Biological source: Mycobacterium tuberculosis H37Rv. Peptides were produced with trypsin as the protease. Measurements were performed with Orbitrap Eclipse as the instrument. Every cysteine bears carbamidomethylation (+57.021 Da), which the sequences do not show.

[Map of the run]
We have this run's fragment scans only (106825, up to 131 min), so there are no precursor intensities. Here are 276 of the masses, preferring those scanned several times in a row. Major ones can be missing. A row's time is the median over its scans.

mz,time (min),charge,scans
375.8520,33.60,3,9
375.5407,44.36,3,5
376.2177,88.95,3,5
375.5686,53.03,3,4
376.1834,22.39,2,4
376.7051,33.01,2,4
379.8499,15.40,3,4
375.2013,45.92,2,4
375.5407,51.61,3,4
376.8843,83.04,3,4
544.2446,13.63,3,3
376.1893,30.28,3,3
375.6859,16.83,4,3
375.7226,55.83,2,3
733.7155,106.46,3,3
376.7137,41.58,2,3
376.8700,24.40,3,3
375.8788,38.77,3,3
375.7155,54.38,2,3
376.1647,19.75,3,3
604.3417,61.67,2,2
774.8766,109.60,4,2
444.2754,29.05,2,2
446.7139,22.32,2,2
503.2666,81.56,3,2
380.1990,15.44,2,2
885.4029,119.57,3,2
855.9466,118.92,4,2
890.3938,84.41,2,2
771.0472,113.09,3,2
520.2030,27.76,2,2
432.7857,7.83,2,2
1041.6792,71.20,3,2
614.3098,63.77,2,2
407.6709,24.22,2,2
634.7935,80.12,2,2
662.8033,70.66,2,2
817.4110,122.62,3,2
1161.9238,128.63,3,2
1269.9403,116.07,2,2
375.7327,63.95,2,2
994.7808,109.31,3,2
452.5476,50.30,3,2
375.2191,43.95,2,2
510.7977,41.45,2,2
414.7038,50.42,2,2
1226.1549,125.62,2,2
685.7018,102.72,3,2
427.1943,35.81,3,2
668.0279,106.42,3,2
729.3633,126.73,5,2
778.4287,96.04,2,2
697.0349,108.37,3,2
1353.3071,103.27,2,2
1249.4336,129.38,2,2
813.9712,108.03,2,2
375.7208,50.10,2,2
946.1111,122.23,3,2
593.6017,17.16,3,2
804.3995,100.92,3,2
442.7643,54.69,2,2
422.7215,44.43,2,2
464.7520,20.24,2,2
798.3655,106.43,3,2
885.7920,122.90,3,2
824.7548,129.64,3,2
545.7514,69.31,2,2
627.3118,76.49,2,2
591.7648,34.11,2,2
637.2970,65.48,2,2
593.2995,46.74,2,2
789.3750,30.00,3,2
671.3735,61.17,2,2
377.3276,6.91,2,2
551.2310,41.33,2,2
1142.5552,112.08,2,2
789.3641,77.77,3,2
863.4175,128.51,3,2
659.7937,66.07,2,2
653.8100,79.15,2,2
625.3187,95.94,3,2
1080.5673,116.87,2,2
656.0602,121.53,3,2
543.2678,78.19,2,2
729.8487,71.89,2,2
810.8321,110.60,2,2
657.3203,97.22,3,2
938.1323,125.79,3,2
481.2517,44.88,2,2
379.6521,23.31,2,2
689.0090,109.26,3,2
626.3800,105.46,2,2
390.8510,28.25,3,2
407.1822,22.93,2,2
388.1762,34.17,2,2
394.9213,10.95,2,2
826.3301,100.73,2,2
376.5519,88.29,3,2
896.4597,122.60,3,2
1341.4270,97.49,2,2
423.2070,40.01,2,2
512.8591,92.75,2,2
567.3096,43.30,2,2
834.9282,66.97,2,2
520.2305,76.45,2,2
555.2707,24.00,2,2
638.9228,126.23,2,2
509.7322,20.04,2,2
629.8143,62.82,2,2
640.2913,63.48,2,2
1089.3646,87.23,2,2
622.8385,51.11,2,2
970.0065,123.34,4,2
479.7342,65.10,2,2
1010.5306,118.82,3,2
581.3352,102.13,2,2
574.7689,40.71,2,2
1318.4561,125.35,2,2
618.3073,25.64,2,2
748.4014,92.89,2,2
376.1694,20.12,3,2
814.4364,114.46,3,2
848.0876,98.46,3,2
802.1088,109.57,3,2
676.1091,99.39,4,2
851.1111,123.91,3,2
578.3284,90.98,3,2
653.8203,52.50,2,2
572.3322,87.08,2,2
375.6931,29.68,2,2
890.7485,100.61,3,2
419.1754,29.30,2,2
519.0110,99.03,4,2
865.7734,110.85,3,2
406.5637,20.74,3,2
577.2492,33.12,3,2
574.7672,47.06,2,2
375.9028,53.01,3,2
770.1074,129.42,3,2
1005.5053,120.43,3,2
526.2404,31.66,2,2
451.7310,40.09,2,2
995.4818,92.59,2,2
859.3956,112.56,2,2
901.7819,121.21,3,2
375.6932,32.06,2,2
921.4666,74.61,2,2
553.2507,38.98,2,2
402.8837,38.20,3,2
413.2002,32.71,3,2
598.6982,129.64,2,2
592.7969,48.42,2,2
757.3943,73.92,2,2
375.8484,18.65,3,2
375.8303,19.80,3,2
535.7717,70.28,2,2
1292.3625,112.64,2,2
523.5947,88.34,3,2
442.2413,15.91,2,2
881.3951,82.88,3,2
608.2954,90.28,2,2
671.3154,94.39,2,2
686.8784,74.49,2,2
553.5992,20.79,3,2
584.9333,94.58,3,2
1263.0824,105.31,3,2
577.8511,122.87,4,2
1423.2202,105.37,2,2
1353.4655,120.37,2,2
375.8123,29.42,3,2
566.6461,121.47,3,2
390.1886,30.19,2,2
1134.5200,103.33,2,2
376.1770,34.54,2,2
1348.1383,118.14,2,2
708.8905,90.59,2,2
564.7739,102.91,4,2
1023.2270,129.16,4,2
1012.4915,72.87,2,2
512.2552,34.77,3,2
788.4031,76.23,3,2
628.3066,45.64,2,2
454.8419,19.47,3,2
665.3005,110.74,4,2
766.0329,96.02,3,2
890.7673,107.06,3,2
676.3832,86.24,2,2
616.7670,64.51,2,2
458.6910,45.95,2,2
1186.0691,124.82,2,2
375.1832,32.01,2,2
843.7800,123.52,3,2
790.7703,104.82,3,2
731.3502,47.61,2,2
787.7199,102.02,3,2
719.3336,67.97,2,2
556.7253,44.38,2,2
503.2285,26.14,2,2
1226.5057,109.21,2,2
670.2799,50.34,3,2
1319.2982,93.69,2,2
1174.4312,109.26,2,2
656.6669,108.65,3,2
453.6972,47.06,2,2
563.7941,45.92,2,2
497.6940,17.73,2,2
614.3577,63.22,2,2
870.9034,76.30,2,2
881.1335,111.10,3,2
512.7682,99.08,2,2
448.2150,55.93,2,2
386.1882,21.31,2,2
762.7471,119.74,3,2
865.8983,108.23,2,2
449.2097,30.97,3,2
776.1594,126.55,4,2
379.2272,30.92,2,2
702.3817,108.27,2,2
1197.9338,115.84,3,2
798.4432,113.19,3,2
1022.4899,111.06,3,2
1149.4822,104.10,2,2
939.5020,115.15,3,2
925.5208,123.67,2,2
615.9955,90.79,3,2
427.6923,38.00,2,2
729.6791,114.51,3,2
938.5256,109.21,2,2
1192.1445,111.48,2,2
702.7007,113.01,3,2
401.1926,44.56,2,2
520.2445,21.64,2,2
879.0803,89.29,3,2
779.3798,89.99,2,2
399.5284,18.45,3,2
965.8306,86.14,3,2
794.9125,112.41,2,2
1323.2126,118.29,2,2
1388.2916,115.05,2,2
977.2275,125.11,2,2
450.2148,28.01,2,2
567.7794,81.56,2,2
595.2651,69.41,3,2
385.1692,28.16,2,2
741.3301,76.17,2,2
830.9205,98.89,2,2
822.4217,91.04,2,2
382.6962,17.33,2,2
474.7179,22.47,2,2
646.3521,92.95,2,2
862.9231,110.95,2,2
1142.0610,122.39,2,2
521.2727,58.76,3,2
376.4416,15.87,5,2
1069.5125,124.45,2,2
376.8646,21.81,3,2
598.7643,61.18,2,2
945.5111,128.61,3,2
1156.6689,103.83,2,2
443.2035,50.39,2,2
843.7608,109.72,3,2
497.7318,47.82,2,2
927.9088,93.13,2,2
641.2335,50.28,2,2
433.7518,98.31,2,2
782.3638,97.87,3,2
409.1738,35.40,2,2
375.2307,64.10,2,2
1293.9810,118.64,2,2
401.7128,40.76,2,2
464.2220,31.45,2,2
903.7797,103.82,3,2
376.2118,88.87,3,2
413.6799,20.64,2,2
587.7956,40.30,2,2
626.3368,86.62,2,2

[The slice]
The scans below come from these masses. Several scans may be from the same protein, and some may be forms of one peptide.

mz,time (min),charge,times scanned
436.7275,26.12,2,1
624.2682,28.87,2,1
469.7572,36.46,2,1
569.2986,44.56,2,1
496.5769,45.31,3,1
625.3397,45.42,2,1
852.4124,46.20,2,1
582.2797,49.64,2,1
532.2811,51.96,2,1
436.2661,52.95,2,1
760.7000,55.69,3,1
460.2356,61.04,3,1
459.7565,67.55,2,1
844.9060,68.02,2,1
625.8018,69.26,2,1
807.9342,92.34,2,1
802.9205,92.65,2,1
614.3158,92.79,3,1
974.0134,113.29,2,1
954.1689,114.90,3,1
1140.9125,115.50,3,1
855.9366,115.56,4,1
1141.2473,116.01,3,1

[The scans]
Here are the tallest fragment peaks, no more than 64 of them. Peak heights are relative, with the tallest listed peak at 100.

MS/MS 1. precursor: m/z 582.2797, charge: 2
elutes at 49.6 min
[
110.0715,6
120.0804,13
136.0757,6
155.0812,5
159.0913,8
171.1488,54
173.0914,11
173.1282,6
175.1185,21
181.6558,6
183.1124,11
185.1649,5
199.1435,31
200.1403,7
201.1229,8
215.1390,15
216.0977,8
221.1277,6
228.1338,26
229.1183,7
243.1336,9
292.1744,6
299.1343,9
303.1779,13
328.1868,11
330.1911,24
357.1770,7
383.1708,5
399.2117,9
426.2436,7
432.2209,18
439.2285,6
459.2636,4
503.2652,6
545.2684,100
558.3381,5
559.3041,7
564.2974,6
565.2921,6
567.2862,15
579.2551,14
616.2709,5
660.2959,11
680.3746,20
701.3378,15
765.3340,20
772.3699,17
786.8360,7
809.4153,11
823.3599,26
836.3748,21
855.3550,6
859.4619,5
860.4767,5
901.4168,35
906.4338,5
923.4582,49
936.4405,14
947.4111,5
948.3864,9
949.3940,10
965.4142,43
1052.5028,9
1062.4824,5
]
Fragment ions:
* 175.1185 = y_1
* 432.2209 = y_4
* 579.2551 = y_5
* 765.3340 = y_6
* 383.1708 = y_6++
* 836.3748 = y_7
* 965.4142 = y_8
* 199.1435 = b_2
* 328.1868 = b_3
* 701.3378 = y_6-CH4SO
* 772.3699 = y_7-CH4SO
* 901.4168 = y_8-CH4SO
* 947.4111 = y_8-H2O
* 948.3864 = y_8-NH3
* 567.2862 = b_5-H2O
* 171.1488 = a_2
* 159.0913 = Imm-W
* 949.3940 = y_8-NH3 M+1
Proposed peptide: VVEAWM(+15.99)GAER (confidence 99%)
Source protein: Dihydropteroate synthase (folP1, P9WND1)

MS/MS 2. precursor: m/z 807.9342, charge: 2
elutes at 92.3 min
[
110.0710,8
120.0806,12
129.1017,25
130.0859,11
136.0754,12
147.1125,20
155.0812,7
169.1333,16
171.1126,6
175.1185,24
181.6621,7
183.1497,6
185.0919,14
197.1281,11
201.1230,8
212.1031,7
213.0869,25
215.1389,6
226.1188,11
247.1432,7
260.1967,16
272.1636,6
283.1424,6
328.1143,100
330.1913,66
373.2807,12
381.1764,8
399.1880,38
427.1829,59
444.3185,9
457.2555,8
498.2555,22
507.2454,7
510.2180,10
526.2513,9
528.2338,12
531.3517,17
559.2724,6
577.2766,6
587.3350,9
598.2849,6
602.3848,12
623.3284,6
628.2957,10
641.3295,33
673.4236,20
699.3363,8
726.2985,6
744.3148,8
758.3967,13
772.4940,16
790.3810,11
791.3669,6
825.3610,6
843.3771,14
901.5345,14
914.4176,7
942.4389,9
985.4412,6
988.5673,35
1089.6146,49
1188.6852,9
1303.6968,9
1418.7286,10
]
Fragment ions:
* 147.1125 = y_1
* 260.1967 = y_2
* 373.2807 = y_3
* 444.3185 = y_4
* 531.3517 = y_5
* 602.3848 = y_6
* 673.4236 = y_7
* 772.4940 = y_8
* 901.5345 = y_9
* 988.5673 = y_10
* 1089.6146 = y_11
* 1188.6852 = y_12
* 1303.6968 = y_13
* 1418.7286 = y_14
* 758.3967 = y_15++
* 197.1281 = b_2
* 427.1829 = b_4
* 526.2513 = b_5
* 843.3771 = b_8
* 942.4389 = b_9
* 129.1017 = y_1-H2O
* 130.0859 = y_1-NH3
* 825.3610 = b_8-H2O
* 169.1333 = a_2
* 399.1880 = a_4
* 498.2555 = a_5
* 171.1126 = internal-VA
* 185.0919 = internal-PD-CO
* 201.1230 = internal-VT
* 213.0869 = internal-PD
* 328.1143 = internal-PDD
* 528.2338 = internal-PDDVT
Proposed peptide: VPDDVTSEVAASALLK (confidence 99%)
Source protein: Probable quinone reductase Qor (NADPH:quinone reductase) (Zeta-crystallin homolog protein) (qor, O53146)

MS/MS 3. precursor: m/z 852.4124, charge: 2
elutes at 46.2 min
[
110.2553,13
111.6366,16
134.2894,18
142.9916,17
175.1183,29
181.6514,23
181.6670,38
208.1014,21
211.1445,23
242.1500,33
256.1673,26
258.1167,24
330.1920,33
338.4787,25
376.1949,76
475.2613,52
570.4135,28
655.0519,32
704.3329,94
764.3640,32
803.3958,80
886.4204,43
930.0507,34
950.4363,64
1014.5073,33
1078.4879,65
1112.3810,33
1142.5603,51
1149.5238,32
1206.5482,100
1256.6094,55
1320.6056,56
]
Fragment ions:
* 175.1183 = y_1
* 376.1949 = y_4
* 475.2613 = y_5
* 704.3329 = y_7
* 803.3958 = y_8
* 950.4363 = y_9
* 1078.4879 = y_10
* 1149.5238 = y_11
* 1206.5482 = y_12
* 1320.6056 = y_13
* 256.1673 = b_3
* 1142.5603 = y_12-CH4SO
* 242.1500 = internal-LQ
Proposed peptide: AALQNGAQM(+15.99)VNDVSGGR (confidence 99%)
Source protein: Dihydropteroate synthase (folP1, P9WND1)

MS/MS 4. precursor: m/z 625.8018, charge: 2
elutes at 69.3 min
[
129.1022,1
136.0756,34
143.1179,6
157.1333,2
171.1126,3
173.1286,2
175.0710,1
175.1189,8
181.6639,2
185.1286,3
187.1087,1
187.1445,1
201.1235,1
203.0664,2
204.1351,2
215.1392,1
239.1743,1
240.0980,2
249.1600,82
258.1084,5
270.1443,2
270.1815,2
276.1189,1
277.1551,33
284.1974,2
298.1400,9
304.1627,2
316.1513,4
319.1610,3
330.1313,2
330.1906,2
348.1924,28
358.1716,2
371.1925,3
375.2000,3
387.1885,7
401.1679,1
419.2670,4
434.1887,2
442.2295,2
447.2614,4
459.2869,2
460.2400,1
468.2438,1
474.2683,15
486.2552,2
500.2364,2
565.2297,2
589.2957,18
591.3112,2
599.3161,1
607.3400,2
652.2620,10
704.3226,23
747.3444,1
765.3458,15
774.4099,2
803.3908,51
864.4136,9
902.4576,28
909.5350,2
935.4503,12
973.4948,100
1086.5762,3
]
Fragment ions:
* 204.1351 = y_2
* 319.1610 = y_3
* 434.1887 = y_4
* 565.2297 = y_5
* 652.2620 = y_6
* 765.3458 = y_7
* 864.4136 = y_8
* 935.4503 = y_9
* 203.0664 = b_2
* 316.1513 = b_3
* 387.1885 = b_4
* 486.2552 = b_5
* 129.1022 = y_1-H2O
* 187.1087 = y_2-NH3
* 298.1400 = b_3-H2O
* 468.2438 = b_5-H2O
* 175.0710 = a_2
Proposed peptide: DSIAVISMDDGK (confidence 90%)
Source protein: Probable enoyl-CoA hydratase EchA3 (Enoyl hydrase) (Unsaturated acyl-CoA hydratase) (Crotonase) (echA3, I6Y8B5)
Probable second peptide in the scan: YIAVVDDVAER, charge 2, m/z 625.33; its peaks: y_1 175.1189, b_2 277.1551, y_2 304.1627, b_3 348.1924, y_3 375.2000, b_4 447.2614, y_4 474.2683, y_5 589.2957, y_6 704.3226, y_7 803.3908, y_8 902.4576, y_9 973.4948, y_10 1086.5762

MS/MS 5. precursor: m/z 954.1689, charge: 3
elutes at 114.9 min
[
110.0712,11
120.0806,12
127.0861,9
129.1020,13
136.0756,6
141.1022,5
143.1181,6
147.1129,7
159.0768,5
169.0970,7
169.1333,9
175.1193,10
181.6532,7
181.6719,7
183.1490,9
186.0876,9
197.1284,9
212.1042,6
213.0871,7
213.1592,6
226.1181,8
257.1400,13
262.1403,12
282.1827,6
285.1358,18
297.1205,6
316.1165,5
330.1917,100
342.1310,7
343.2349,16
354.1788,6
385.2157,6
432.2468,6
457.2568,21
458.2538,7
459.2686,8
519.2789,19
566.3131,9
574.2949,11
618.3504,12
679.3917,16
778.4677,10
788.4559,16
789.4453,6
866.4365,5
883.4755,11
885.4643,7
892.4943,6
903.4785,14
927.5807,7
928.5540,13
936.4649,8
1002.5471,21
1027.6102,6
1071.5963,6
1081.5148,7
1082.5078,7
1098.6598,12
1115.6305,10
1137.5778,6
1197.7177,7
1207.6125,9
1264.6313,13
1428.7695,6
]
Fragment ions:
* 147.1129 = y_1
* 262.1403 = y_2
* 432.2468 = y_4
* 519.2789 = y_5
* 618.3504 = y_6
* 788.4559 = y_8
* 903.4785 = y_9
* 1002.5471 = y_10
* 1115.6305 = y_11
* 1428.7695 = y_14
* 285.1358 = b_2
* 566.3131 = b_5
* 679.3917 = b_6
* 778.4677 = b_7
* 892.4943 = b_8
* 1207.6125 = b_11
* 1264.6313 = b_12
* 129.1020 = y_1-H2O
* 885.4643 = y_9-H2O
* 257.1400 = a_2
* 226.1181 = internal-AGP
* 282.1827 = internal-PIA
* 316.1165 = internal-EDA
* 354.1788 = internal-PAGQ
* 110.0712 = Imm-H
* 120.0806 = Imm-F
Proposed peptide: HFPIALVNEDAGPAGQQIVDGLVSGLDK (confidence 99%)
Source protein: Probable conserved transmembrane protein (Rv0180c, O07424)

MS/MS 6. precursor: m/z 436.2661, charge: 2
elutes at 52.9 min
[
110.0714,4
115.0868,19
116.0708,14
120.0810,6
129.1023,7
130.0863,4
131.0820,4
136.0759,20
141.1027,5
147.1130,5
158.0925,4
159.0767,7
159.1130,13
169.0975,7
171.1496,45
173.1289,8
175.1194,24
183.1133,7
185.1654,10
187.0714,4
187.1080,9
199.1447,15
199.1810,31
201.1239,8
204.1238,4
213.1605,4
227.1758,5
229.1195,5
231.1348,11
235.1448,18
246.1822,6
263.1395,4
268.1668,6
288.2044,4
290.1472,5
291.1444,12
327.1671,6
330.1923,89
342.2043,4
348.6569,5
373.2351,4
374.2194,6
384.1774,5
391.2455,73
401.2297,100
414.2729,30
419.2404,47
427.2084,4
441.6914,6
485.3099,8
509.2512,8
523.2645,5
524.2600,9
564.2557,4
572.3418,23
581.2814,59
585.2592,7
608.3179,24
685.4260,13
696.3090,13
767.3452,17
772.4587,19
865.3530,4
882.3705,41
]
Fragment ions:
* 147.1130 = y_1
* 246.1822 = y_2
* 414.2729 = y_4
* 485.3099 = y_5
* 572.3418 = y_6
* 685.4260 = y_7
* 772.4587 = y_8
* 187.1080 = b_2
* 129.1023 = y_1-H2O
* 130.0863 = y_1-NH3
* 169.0975 = b_2-H2O
* 159.1130 = a_2
Proposed peptide: VSLSAPAVK (confidence 90%)
Source protein: HTH-type transcriptional regulator Rv2324 (Rv2324, P71888)

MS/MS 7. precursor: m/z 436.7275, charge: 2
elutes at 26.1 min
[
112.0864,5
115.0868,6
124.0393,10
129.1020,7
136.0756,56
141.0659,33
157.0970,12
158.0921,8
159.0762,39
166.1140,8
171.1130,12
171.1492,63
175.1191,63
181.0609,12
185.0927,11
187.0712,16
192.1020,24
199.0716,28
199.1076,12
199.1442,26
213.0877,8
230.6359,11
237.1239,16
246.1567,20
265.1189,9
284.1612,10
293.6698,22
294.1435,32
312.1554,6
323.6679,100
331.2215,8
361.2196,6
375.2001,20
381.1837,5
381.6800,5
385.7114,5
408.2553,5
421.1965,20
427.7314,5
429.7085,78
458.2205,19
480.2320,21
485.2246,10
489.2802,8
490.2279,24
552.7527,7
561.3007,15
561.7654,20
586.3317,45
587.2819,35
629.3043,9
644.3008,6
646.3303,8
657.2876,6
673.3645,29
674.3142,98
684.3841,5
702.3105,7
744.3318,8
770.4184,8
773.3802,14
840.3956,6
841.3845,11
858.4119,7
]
Fragment ions:
* 175.1191 = y_1
* 246.1567 = y_2
* 375.2001 = y_3
* 490.2279 = y_4
* 587.2819 = y_5
* 294.1435 = y_5++
* 674.3142 = y_6
* 773.3802 = y_7
* 199.1442 = b_2
* 158.0921 = y_1-NH3
* 657.2876 = y_6-NH3
* 171.1492 = a_2
* 284.1612 = internal-VSP
* 112.0864 = Imm-R-NH3
Proposed peptide: VVSPDEAR (confidence 99%)
Source protein: Probable conserved transmembrane protein (Rv0180c, O07424)
Probable second peptide in the scan: TPSPNTVR, charge 2, m/z 436.24; its peaks: b_2 199.1076, y_4 489.2802, y_5 586.3317, y_6 673.3645, y_7 770.4184

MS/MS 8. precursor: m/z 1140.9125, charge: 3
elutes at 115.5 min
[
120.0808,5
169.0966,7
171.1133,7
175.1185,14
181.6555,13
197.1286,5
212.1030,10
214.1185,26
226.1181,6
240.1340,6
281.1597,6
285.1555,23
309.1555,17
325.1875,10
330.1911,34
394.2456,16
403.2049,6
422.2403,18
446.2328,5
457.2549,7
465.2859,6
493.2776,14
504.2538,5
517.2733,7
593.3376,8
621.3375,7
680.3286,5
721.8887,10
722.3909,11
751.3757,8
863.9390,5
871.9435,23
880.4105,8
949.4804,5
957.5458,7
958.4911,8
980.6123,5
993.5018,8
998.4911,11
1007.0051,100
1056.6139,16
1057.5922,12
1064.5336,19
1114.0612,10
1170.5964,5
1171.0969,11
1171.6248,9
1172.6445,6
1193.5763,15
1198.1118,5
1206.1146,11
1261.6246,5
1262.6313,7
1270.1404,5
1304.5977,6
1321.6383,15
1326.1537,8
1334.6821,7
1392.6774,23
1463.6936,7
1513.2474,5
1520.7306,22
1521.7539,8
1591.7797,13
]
Fragment ions:
* 175.1185 = y_1
* 403.2049 = y_4
* 504.2538 = y_5
* 957.5458 = y_10
* 1056.6139 = y_11
* 721.8887 = y_14++
* 871.9435 = y_17++
* 1114.0612 = y_22++
* 1170.5964 = y_23++
* 1206.1146 = y_24++
* 1270.1404 = y_25++
* 214.1185 = b_2
* 285.1555 = b_3
* 1261.6246 = y_25-NH3++
* 226.1181 = internal-GPA
* 722.3909 = y_14++ M+1
* 1171.0969 = y_23++ M+1
Proposed peptide: VNALGPAMQQALNAAIDNADRDDVGALVITGNGR (confidence 90%)
Source protein: Probable enoyl-CoA hydratase EchA3 (Enoyl hydrase) (Unsaturated acyl-CoA hydratase) (Crotonase) (echA3, I6Y8B5)
Probable second peptide in the scan: VAVPPNLAGAAQEALEAYAAAER, charge 2, m/z 1141.59; its peaks: b_2 171.1133, y_4 446.2328, y_5 517.2733, y_7 751.3757, y_8 880.4105, y_9 993.5018, y_10 1064.5336, y_11 1193.5763, y_12 1321.6383, y_13 1392.6774, y_15 1520.7306

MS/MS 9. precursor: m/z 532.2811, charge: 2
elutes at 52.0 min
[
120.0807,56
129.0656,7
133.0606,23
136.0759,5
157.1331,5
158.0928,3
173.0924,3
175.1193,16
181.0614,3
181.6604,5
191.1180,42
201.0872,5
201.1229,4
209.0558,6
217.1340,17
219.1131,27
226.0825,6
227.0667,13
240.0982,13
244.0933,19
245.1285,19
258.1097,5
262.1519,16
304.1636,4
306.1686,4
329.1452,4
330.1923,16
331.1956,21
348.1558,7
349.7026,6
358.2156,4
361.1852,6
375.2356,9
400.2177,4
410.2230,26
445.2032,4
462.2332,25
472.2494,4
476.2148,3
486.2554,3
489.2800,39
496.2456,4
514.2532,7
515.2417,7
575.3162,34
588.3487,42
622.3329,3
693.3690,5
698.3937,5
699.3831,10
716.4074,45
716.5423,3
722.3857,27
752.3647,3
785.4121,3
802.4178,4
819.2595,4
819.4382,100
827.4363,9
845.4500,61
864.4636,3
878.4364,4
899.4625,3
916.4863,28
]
Fragment ions:
* 175.1193 = y_1
* 262.1519 = y_2
* 375.2356 = y_3
* 489.2800 = y_4
* 588.3487 = y_5
* 716.4074 = y_6
* 845.4500 = y_7
* 916.4863 = y_8
* 219.1131 = b_2
* 348.1558 = b_3
* 476.2148 = b_4
* 802.4178 = b_7
* 158.0928 = y_1-NH3
* 472.2494 = y_4-NH3
* 698.3937 = y_6-H2O
* 699.3831 = y_6-NH3
* 349.7026 = y_6-H2O++
* 827.4363 = y_7-H2O
* 899.4625 = y_8-NH3
* 191.1180 = a_2
* 173.0924 = internal-AE-CO
* 201.0872 = internal-AE
* 201.1229 = internal-IS
* 240.0982 = internal-EQ-H2O
* 258.1097 = internal-EQ
* 329.1452 = internal-AEQ
* 120.0807 = Imm-F
Proposed peptide: FAEQVNISR (confidence 99%)
Source protein: Probable conserved transmembrane protein (Rv0180c, O07424)

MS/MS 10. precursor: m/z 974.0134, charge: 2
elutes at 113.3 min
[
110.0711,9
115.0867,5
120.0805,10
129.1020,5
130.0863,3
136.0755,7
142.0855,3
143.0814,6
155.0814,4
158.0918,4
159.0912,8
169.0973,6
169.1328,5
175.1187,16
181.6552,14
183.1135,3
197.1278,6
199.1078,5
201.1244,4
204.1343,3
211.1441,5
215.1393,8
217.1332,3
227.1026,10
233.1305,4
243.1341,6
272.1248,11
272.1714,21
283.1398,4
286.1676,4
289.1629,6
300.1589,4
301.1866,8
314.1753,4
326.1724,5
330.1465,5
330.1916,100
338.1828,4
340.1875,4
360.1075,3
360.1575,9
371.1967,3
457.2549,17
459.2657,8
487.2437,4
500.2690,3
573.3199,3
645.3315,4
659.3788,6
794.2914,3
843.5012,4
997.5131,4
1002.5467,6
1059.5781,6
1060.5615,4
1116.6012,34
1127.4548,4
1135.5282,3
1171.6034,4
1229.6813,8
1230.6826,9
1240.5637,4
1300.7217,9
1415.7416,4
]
Fragment ions:
* 175.1187 = y_1
* 289.1629 = y_3
* 459.2657 = y_5
* 659.3788 = y_7
* 843.5012 = y_9
* 1059.5781 = y_11
* 1116.6012 = y_12
* 1229.6813 = y_13
* 1300.7217 = y_14
* 1415.7416 = y_15
* 143.0814 = b_2
* 272.1248 = b_3
* 158.0918 = y_1-NH3
* 115.0867 = a_2
* 120.0805 = Imm-F
* 1230.6826 = y_13 M+1
Proposed peptide: AAELFDAIGSEAITVAVGGR (confidence 99%)
Source protein: Probable quinone reductase Qor (NADPH:quinone reductase) (Zeta-crystallin homolog protein) (qor, O53146)

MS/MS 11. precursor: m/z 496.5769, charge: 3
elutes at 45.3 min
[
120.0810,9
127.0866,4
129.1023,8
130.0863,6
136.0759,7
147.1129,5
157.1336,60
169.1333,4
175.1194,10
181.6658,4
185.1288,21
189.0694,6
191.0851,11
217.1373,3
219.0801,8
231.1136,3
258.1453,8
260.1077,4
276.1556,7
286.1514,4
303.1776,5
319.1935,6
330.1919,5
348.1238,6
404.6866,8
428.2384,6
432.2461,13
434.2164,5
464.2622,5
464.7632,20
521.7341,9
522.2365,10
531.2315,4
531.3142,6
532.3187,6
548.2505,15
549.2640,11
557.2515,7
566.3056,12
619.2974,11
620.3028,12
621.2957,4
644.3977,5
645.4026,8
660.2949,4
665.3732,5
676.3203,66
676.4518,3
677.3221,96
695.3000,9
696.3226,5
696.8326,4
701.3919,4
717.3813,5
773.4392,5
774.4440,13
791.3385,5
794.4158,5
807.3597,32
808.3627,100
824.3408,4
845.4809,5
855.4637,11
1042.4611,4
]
Fragment ions:
* 147.1129 = y_1
* 276.1556 = y_2
* 1042.4611 = b_8
* 521.7341 = b_8++
* 557.2515 = b_9++
* 129.1023 = y_1-H2O
* 130.0863 = y_1-NH3
* 258.1453 = y_2-H2O
* 548.2505 = b_9-H2O++
* 120.0810 = Imm-F
* 522.2365 = b_8++ M+1
Proposed peptide: HERVEFEDAVEK (confidence 90%)
Source protein: NADH-quinone oxidoreductase subunit C (nuoC, P9WJH3)
Probable second peptide in the scan: M(+15.99)AELVGVEK, charge 2, m/z 496.26; its peaks: b_2 219.0801, b_3 348.1238, y_4 432.2461, y_5 531.3142, y_6 644.3977, y_7 773.4392

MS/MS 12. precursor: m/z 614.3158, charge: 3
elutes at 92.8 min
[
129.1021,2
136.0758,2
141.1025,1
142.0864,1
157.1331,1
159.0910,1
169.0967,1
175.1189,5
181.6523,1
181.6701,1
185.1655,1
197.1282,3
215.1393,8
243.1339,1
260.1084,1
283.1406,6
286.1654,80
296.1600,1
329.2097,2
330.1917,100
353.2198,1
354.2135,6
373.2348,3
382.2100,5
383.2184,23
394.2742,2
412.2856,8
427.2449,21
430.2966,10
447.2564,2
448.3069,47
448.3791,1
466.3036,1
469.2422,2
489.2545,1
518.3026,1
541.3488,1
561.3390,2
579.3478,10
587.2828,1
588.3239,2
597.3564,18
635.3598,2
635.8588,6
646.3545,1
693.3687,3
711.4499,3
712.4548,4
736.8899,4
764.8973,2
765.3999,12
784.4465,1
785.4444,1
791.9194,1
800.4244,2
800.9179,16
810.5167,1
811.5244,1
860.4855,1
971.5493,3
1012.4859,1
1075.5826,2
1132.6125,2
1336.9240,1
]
Fragment ions: none
Proposed peptide: none found

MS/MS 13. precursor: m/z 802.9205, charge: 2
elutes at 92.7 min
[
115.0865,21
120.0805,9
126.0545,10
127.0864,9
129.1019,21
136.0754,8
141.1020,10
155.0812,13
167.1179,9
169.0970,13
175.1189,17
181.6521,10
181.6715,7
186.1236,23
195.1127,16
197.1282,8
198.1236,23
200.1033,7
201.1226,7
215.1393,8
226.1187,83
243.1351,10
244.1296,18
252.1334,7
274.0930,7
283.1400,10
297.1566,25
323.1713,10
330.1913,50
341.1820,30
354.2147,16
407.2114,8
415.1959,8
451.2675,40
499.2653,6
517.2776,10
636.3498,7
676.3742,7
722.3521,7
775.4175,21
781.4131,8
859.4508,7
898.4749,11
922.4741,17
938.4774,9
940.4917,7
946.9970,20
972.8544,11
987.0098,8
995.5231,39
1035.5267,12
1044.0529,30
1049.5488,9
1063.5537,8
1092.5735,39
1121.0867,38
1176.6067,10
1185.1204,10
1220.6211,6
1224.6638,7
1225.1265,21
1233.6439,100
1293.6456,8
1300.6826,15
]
Fragment ions:
* 175.1189 = y_1
* 407.2114 = y_3
* 722.3521 = y_6
* 922.4741 = y_8
* 1092.5735 = y_10
* 1220.6211 = y_11
* 243.1351 = b_2
* 215.1393 = a_2
Proposed peptide: ELAAQGITVSIDTMR (confidence 90%)
Source protein: Dihydropteroate synthase (folP1, P9WND1)

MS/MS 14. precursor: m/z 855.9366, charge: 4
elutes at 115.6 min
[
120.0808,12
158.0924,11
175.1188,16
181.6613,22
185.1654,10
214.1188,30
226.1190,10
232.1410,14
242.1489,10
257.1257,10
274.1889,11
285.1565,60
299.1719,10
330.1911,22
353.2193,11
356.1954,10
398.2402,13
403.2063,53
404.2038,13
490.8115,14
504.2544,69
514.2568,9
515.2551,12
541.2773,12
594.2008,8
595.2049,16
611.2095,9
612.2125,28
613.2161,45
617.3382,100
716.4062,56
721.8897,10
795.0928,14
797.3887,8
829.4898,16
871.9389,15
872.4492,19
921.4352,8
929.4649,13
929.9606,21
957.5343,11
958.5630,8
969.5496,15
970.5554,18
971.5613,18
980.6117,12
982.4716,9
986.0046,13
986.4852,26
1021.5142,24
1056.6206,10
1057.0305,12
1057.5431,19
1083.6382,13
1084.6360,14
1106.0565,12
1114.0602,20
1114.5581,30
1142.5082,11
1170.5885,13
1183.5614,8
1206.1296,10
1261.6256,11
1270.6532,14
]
Same neutral mass as scan 8, at another charge and at about the same time. Recurring here: scan 8's y_4, y_5, y_11, y_14++, y_17++, y_22++, y_23++ and y_24++.
Fragment ions:
* 175.1188 = y_1
* 232.1410 = y_2
* 403.2063 = y_4
* 504.2544 = y_5
* 617.3382 = y_6
* 716.4062 = y_7
* 829.4898 = y_8
* 1056.6206 = y_11
* 721.8897 = y_14++
* 871.9389 = y_17++
* 929.4649 = y_18++
* 986.0046 = y_19++
* 1021.5142 = y_20++
* 1057.0305 = y_21++
* 1114.0602 = y_22++
* 1170.5885 = y_23++
* 1206.1296 = y_24++
* 214.1188 = b_2
* 285.1565 = b_3
* 398.2402 = b_4
* 158.0924 = y_1-NH3
* 1261.6256 = y_25-NH3++
* 226.1190 = internal-GPA
* 242.1489 = internal-ALG
* 257.1257 = internal-QQ
* 299.1719 = internal-NAL
* 356.1954 = internal-NALG
* 929.9606 = y_18++ M+1
* 1114.5581 = y_22++ M+1
Proposed peptide: VNALGPAMQQALNAAIDNADRDDVGALVITGNGR (confidence 99%)
Source protein: Probable enoyl-CoA hydratase EchA3 (Enoyl hydrase) (Unsaturated acyl-CoA hydratase) (Crotonase) (echA3, I6Y8B5)

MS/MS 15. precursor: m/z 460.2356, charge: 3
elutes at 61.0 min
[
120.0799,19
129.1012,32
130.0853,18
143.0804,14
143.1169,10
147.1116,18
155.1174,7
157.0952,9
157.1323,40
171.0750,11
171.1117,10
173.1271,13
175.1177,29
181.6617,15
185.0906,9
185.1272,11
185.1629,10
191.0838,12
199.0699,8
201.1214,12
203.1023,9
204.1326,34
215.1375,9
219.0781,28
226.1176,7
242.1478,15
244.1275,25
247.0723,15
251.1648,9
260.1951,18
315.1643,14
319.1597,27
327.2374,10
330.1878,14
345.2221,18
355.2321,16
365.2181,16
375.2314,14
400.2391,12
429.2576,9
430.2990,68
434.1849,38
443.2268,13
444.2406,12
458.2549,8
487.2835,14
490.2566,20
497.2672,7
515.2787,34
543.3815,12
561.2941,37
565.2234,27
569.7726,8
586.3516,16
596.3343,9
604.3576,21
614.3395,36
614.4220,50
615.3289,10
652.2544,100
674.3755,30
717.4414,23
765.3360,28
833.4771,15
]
Compared with scan 4, this peptide measures about 128.10 Da heavier. The peaks in common include scan 4's y_2, y_3, y_4, y_5, y_6 and y_7. Shifted by that mass: scan 4's b_3 to 444.2406 (b_4 here), b_4 to 515.2787 (b_5 here), b_5 to 614.3395 (b_6 here).
Fragment ions:
* 147.1116 = y_1
* 204.1326 = y_2
* 319.1597 = y_3
* 434.1849 = y_4
* 565.2234 = y_5
* 652.2544 = y_6
* 765.3360 = y_7
* 244.1275 = b_2
* 444.2406 = b_4
* 515.2787 = b_5
* 614.3395 = b_6
* 129.1012 = y_1-H2O
* 130.0853 = y_1-NH3
* 226.1176 = b_2-H2O
* 497.2672 = b_5-H2O
* 596.3343 = b_6-H2O
* 487.2835 = a_5
* 586.3516 = a_6
Proposed peptide: KDSIAVISMDDGK (confidence 99%)
Source protein: Probable enoyl-CoA hydratase EchA3 (Enoyl hydrase) (Unsaturated acyl-CoA hydratase) (Crotonase) (echA3, I6Y8B5)

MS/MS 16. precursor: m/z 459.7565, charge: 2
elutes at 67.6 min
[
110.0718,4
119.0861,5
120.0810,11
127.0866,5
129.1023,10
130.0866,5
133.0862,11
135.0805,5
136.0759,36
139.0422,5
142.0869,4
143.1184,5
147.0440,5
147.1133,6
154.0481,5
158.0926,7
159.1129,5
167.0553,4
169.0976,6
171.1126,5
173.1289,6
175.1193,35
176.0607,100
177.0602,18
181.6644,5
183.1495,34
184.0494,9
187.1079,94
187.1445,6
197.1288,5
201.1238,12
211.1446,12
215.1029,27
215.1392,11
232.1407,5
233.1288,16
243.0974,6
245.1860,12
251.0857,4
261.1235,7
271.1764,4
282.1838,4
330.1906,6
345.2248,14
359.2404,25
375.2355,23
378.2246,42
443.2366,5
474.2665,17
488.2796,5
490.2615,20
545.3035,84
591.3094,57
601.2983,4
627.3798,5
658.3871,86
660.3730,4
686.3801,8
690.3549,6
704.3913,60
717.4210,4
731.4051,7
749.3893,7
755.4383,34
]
Fragment ions:
* 175.1193 = y_1
* 359.2404 = y_3
* 474.2665 = y_4
* 545.3035 = y_5
* 658.3871 = y_6
* 755.4383 = y_7
* 378.2246 = y_7++
* 261.1235 = b_2
* 158.0926 = y_1-NH3
* 271.1764 = y_2-NH3
* 233.1288 = a_2
* 136.0759 = Imm-Y
Proposed peptide: YPLADALR (confidence 99%)
Source protein: Probable quinone reductase Qor (NADPH:quinone reductase) (Zeta-crystallin homolog protein) (qor, O53146)
Probable second peptide in the scan: DVLTDLSR, charge 2, m/z 459.75; its peaks: b_2 215.1029, y_3 375.2355, y_4 490.2615, y_5 591.3094, y_6 704.3913

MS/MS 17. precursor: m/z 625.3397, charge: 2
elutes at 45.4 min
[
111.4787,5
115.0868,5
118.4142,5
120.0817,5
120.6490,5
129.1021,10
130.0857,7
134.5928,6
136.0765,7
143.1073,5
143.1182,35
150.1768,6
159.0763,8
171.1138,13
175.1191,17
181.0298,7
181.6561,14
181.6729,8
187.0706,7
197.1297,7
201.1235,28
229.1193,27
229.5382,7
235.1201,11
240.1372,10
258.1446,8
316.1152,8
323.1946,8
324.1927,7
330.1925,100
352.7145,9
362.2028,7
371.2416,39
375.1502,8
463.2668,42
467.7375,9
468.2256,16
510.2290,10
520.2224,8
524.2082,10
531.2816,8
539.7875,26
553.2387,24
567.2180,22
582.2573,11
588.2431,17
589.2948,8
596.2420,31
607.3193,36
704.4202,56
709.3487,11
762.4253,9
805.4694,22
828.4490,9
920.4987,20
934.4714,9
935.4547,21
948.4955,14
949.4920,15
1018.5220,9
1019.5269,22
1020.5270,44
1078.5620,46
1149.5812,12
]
Fragment ions:
* 175.1191 = y_1
* 371.2416 = y_3
* 704.4202 = y_6
* 352.7145 = y_6++
* 805.4694 = y_7
* 920.4987 = y_8
* 1078.5620 = y_10
* 539.7875 = y_10++
* 171.1138 = b_2
* 258.1446 = b_3
* 240.1372 = b_3-H2O
* 143.1182 = a_2
* 375.1502 = internal-SADT
Proposed peptide: AVSADTPHVPVR at M+1 (confidence 99%)
Source protein: Dihydropteroate synthase (folP1, P9WND1)

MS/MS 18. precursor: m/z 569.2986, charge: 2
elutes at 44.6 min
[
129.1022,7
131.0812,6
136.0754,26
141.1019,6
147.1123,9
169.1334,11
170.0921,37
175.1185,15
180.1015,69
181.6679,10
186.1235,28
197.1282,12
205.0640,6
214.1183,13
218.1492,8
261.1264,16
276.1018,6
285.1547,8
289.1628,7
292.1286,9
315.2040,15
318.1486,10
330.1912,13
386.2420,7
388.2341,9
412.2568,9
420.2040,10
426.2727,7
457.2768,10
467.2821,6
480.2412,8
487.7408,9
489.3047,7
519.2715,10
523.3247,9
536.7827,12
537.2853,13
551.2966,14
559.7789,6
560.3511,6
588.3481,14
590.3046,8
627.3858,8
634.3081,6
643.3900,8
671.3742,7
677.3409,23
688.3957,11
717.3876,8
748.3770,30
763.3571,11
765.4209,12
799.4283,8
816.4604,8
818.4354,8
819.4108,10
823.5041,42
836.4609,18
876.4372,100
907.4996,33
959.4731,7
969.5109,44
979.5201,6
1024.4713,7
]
Fragment ions:
* 147.1123 = y_1
* 218.1492 = y_2
* 489.3047 = y_5
* 560.3511 = y_6
* 688.3957 = y_7
* 816.4604 = y_8
* 979.5201 = y_9
* 129.1022 = y_1-H2O
* 671.3742 = y_7-NH3
* 799.4283 = y_8-NH3
* 131.0812 = a_2
* 136.0754 = Imm-Y
Proposed peptide: SAYQQATGLAK (confidence 90%)
Source protein: Probable enoyl-CoA hydratase EchA3 (Enoyl hydrase) (Unsaturated acyl-CoA hydratase) (Crotonase) (echA3, I6Y8B5)
Probable second peptide in the scan: IM(+15.99)GAASAVGMGR, charge 2, m/z 568.78; its peaks: y_1 175.1185, b_2 261.1264, b_3 318.1486, y_4 420.2040, y_5 519.2715, y_6 590.3046, y_7 677.3409, y_8 748.3770, y_9 819.4108, y_10 876.4372

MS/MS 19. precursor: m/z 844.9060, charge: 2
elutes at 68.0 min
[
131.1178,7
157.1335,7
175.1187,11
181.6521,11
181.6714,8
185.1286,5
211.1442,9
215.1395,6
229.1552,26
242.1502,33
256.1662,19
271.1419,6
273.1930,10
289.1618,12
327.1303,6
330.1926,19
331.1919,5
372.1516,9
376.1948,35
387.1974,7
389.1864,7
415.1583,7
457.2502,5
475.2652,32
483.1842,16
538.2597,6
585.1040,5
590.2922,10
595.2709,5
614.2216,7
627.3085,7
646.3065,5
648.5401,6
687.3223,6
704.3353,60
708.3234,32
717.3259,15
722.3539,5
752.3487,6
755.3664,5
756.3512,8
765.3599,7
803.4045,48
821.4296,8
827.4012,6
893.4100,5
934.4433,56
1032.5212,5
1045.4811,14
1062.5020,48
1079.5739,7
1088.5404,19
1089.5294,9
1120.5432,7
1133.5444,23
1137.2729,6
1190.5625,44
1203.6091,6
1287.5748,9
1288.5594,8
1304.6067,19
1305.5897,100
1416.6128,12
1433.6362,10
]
Relative to scan 3, this peptide measures about 15.01 Da lighter. The peaks in common include scan 3's b_3, y_1, y_4, y_5, y_7 and y_8. Shifted by that mass: that scan's y_13 to 1305.5897.
Fragment ions:
* 175.1187 = y_1
* 289.1618 = y_3
* 376.1948 = y_4
* 475.2652 = y_5
* 590.2922 = y_6
* 704.3353 = y_7
* 803.4045 = y_8
* 934.4433 = y_9
* 1062.5020 = y_10
* 1133.5444 = y_11
* 1190.5625 = y_12
* 1305.5897 = y_13
* 1433.6362 = y_14
* 717.3259 = y_14++
* 256.1662 = b_3
* 627.3085 = b_7
* 755.3664 = b_8
* 457.2502 = y_5-H2O
* 1045.4811 = y_10-NH3
* 1287.5748 = y_13-H2O
* 1288.5594 = y_13-NH3
* 1416.6128 = y_14-NH3
* 708.3234 = y_14-H2O++
* 765.3599 = y_15-NH3++
* 538.2597 = b_6-H2O
* 157.1335 = internal-AL-CO
* 185.1286 = internal-AL
* 242.1502 = internal-LQ
* 372.1516 = internal-QN(+0.98)GA
Proposed peptide: AALQN(+0.98)GAQMVNDVSGGR (confidence 99%)
Source protein: Dihydropteroate synthase (folP1, P9WND1)

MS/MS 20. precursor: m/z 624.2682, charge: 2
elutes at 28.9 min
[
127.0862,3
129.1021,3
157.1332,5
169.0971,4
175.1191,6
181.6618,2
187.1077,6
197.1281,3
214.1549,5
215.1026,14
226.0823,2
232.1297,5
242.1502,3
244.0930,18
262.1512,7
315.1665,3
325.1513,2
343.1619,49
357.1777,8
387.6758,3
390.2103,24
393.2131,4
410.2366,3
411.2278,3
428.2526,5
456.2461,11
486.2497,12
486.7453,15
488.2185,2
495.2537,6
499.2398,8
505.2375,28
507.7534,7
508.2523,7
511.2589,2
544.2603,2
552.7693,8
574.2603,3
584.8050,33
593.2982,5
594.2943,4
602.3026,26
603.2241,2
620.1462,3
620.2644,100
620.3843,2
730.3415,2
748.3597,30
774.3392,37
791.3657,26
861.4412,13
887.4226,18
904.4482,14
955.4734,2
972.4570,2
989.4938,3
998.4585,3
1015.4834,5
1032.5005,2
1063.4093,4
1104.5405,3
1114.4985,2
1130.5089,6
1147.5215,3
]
Fragment ions:
* 175.1191 = y_1
* 1063.4093 = y_8
* 157.1332 = a_2
Proposed peptide: AIDDYDDQHR (confidence 60%) / another sequence or form (confidence 40%)
Source protein: Alpha-ketoglutarate-dependent sulfate ester dioxygenase (Rv3406, P9WKZ1), if the peptide is right

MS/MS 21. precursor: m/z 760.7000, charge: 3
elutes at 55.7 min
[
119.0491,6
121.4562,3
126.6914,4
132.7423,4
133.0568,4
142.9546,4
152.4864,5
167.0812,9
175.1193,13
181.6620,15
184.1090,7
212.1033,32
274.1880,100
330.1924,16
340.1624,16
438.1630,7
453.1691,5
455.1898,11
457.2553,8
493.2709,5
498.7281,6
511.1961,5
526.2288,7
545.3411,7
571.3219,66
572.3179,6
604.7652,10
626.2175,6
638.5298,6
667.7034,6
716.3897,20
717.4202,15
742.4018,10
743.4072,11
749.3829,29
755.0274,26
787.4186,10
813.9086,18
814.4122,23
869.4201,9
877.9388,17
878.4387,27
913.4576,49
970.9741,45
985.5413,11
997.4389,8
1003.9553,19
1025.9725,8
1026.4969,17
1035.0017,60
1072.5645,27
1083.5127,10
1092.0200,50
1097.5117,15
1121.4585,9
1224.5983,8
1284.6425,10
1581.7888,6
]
Fragment ions:
* 175.1193 = y_1
* 274.1880 = y_2
* 716.3897 = y_6
* 985.5413 = y_9
* 493.2709 = y_9++
* 1072.5645 = y_10
* 1284.6425 = y_12
* 749.3829 = y_14++
* 813.9086 = y_15++
* 877.9388 = y_16++
* 913.4576 = y_17++
* 970.9741 = y_18++
* 1035.0017 = y_19++
* 1092.0200 = y_20++
* 212.1033 = b_2
* 340.1624 = b_3
* 455.1898 = b_4
* 526.2288 = b_5
* 498.7281 = b_9++
* 604.7652 = b_11++
* 1003.9553 = b_19++
* 869.4201 = y_16-NH3++
* 1026.4969 = y_19-NH3++
* 1083.5127 = y_20-NH3++
* 438.1630 = b_4-NH3
* 184.1090 = a_2
* 755.0274 = precursor-NH3+++
* 814.4122 = y_15++ M+1
* 878.4387 = y_16++ M+1
Proposed peptide: PNQDAQEGRPDSPTAEVVDVR (confidence 99%)
Source protein: NADH-quinone oxidoreductase subunit C (nuoC, P9WJH3)

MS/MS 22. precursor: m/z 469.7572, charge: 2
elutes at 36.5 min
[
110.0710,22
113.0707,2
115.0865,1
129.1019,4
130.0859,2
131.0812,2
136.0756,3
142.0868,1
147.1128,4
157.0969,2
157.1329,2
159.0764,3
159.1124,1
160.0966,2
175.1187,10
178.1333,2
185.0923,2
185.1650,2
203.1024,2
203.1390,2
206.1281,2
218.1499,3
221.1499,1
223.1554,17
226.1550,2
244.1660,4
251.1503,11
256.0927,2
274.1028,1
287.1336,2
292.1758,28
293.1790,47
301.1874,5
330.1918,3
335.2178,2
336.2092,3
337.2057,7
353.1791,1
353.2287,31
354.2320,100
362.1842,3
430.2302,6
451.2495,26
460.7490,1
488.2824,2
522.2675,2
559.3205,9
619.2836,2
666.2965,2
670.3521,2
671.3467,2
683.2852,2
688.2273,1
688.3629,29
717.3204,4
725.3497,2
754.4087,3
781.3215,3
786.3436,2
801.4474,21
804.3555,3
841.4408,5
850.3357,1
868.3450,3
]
Fragment ions:
* 175.1187 = y_1
* 488.2824 = y_4
* 559.3205 = y_5
* 688.3629 = y_6
* 801.4474 = y_7
* 251.1503 = b_2
* 522.2675 = b_5
* 287.1336 = y_2-NH3
* 670.3521 = y_6-H2O
* 362.1842 = b_3-H2O
* 223.1554 = a_2
* 460.7490 = precursor-H2O++
* 110.0710 = Imm-H
Proposed peptide: HLEAALER (confidence 99%)
Source protein: HTH-type transcriptional regulator Rv2324 (Rv2324, P71888)

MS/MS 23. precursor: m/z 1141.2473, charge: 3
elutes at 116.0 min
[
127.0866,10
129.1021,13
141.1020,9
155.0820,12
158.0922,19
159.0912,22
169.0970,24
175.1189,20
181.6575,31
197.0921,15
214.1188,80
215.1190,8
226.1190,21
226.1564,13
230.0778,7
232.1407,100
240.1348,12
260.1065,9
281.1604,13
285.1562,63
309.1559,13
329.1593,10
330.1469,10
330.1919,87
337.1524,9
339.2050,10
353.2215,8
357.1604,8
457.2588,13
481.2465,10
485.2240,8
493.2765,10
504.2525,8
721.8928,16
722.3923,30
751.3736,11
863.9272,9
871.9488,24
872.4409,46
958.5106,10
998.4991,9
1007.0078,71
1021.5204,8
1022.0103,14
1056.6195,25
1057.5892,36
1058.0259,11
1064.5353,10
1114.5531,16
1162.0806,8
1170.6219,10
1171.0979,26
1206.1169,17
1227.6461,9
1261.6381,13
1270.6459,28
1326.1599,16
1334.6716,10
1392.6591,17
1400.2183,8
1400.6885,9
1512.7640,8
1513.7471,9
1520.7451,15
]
Fragment ions:
* 175.1189 = y_1
* 232.1407 = y_2
* 504.2525 = y_5
* 1056.6195 = y_11
* 721.8928 = y_14++
* 872.4409 = y_17++
* 1022.0103 = y_20++
* 1114.5531 = y_22++
* 1171.0979 = y_23++
* 1270.6459 = y_25++
* 1334.6716 = y_26++
* 1512.7640 = y_30++
* 214.1188 = b_2
* 285.1562 = b_3
* 158.0922 = y_1-NH3
* 329.1593 = y_3-NH3
* 863.9272 = y_17-NH3++
* 1162.0806 = y_23-H2O++
* 1261.6381 = y_25-H2O++
* 1326.1599 = y_26-NH3++
* 197.0921 = b_2-NH3
* 1064.5353 = b_11-NH3
* 127.0866 = internal-GP-CO
* 141.1020 = internal-PA-CO
* 155.0820 = internal-GP
* 169.0970 = internal-PA
* 226.1190 = internal-GPA
* 260.1065 = internal-MQ
* 339.2050 = internal-ALGP
* 357.1604 = internal-GPAM
Proposed peptide: VNALGPAMQQALNAAIDN(+0.98)ADRDDVGALVITGNGR (confidence 30%) / VNALGPAMQQALN(+0.98)AAIDNADRDDVGALVITGNGR (confidence 20%) / VNALGPAMQQALNAAIDNADRDDVGALVITGN(+0.98)GR (confidence 5%) / another sequence or form (confidence 45%)
The fragments leave the site open.
Source protein: Probable enoyl-CoA hydratase EchA3 (Enoyl hydrase) (Unsaturated acyl-CoA hydratase) (Crotonase) (echA3, I6Y8B5), if the peptide is right

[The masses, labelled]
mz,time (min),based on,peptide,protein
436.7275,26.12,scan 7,VVSPDEAR,Probable conserved transmembrane protein (O07424)
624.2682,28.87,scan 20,AIDDYDDQHR (uncertain),"Rv3406, if the peptide is right"
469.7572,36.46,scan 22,HLEAALER,Rv2324
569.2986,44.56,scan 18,SAYQQATGLAK,echA3
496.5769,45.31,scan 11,HERVEFEDAVEK,nuoC
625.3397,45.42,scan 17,AVSADTPHVPVR at M+1,folP1
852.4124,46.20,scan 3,AALQNGAQM(+15.99)VNDVSGGR,folP1
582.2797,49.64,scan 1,VVEAWM(+15.99)GAER,folP1
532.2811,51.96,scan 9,FAEQVNISR,Probable conserved transmembrane protein (O07424)
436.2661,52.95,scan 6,VSLSAPAVK,Rv2324
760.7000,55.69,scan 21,PNQDAQEGRPDSPTAEVVDVR,nuoC
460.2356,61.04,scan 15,KDSIAVISMDDGK,echA3
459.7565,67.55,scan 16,YPLADALR,qor
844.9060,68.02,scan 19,AALQN(+0.98)GAQMVNDVSGGR,folP1
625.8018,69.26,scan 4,DSIAVISMDDGK,echA3
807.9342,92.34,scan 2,VPDDVTSEVAASALLK,qor
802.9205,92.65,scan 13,ELAAQGITVSIDTMR,folP1
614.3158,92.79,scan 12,unknown,-
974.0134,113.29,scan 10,AAELFDAIGSEAITVAVGGR,qor
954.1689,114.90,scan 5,HFPIALVNEDAGPAGQQIVDGLVSGLDK,Probable conserved transmembrane protein (O07424)
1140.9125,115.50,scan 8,VNALGPAMQQALNAAIDNADRDDVGALVITGNGR,echA3
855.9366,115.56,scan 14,VNALGPAMQQALNAAIDNADRDDVGALVITGNGR,echA3
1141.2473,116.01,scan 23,VNALGPAMQQALNAAIDN(+0.98)ADRDDVGALVITGNGR (only a guess),"echA3, if the peptide is right"

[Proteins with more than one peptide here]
- Scans 1, 3, 13, 17 and 19: 4 peptides of Dihydropteroate synthase (folP1, P9WND1). These scans cover residues 75-89, 95-111, 134-145 and 266-275 of its 280 residues.
- Scans 2, 10 and 16: 3 peptides of Probable quinone reductase Qor (NADPH:quinone reductase) (Zeta-crystallin homolog protein) (qor, O53146). These scans cover residues 110-125 and 283-310 of its 328 residues.
- Scans 4, 8, 14, 15 and 18: 4 peptides of Probable enoyl-CoA hydratase EchA3 (Enoyl hydrase) (Unsaturated acyl-CoA hydratase) (Crotonase) (echA3, I6Y8B5). These scans cover residues 10-56 and 152-162 of its 231 residues. Scan 23 may belong here too.
- Scans 5, 7 and 9: 3 peptides of Probable conserved transmembrane protein (Rv0180c, O07424). These scans cover residues 57-84, 91-98 and 257-265 of its 452 residues.
- Scans 6 and 22: 2 peptides of HTH-type transcriptional regulator Rv2324 (Rv2324, P71888). These scans cover residues 30-38 and 116-123 of its 148 residues.
- Scans 11 and 21: 2 peptides of NADH-quinone oxidoreductase subunit C (nuoC, P9WJH3). These scans cover residues 4-24 and 73-84 of its 236 residues.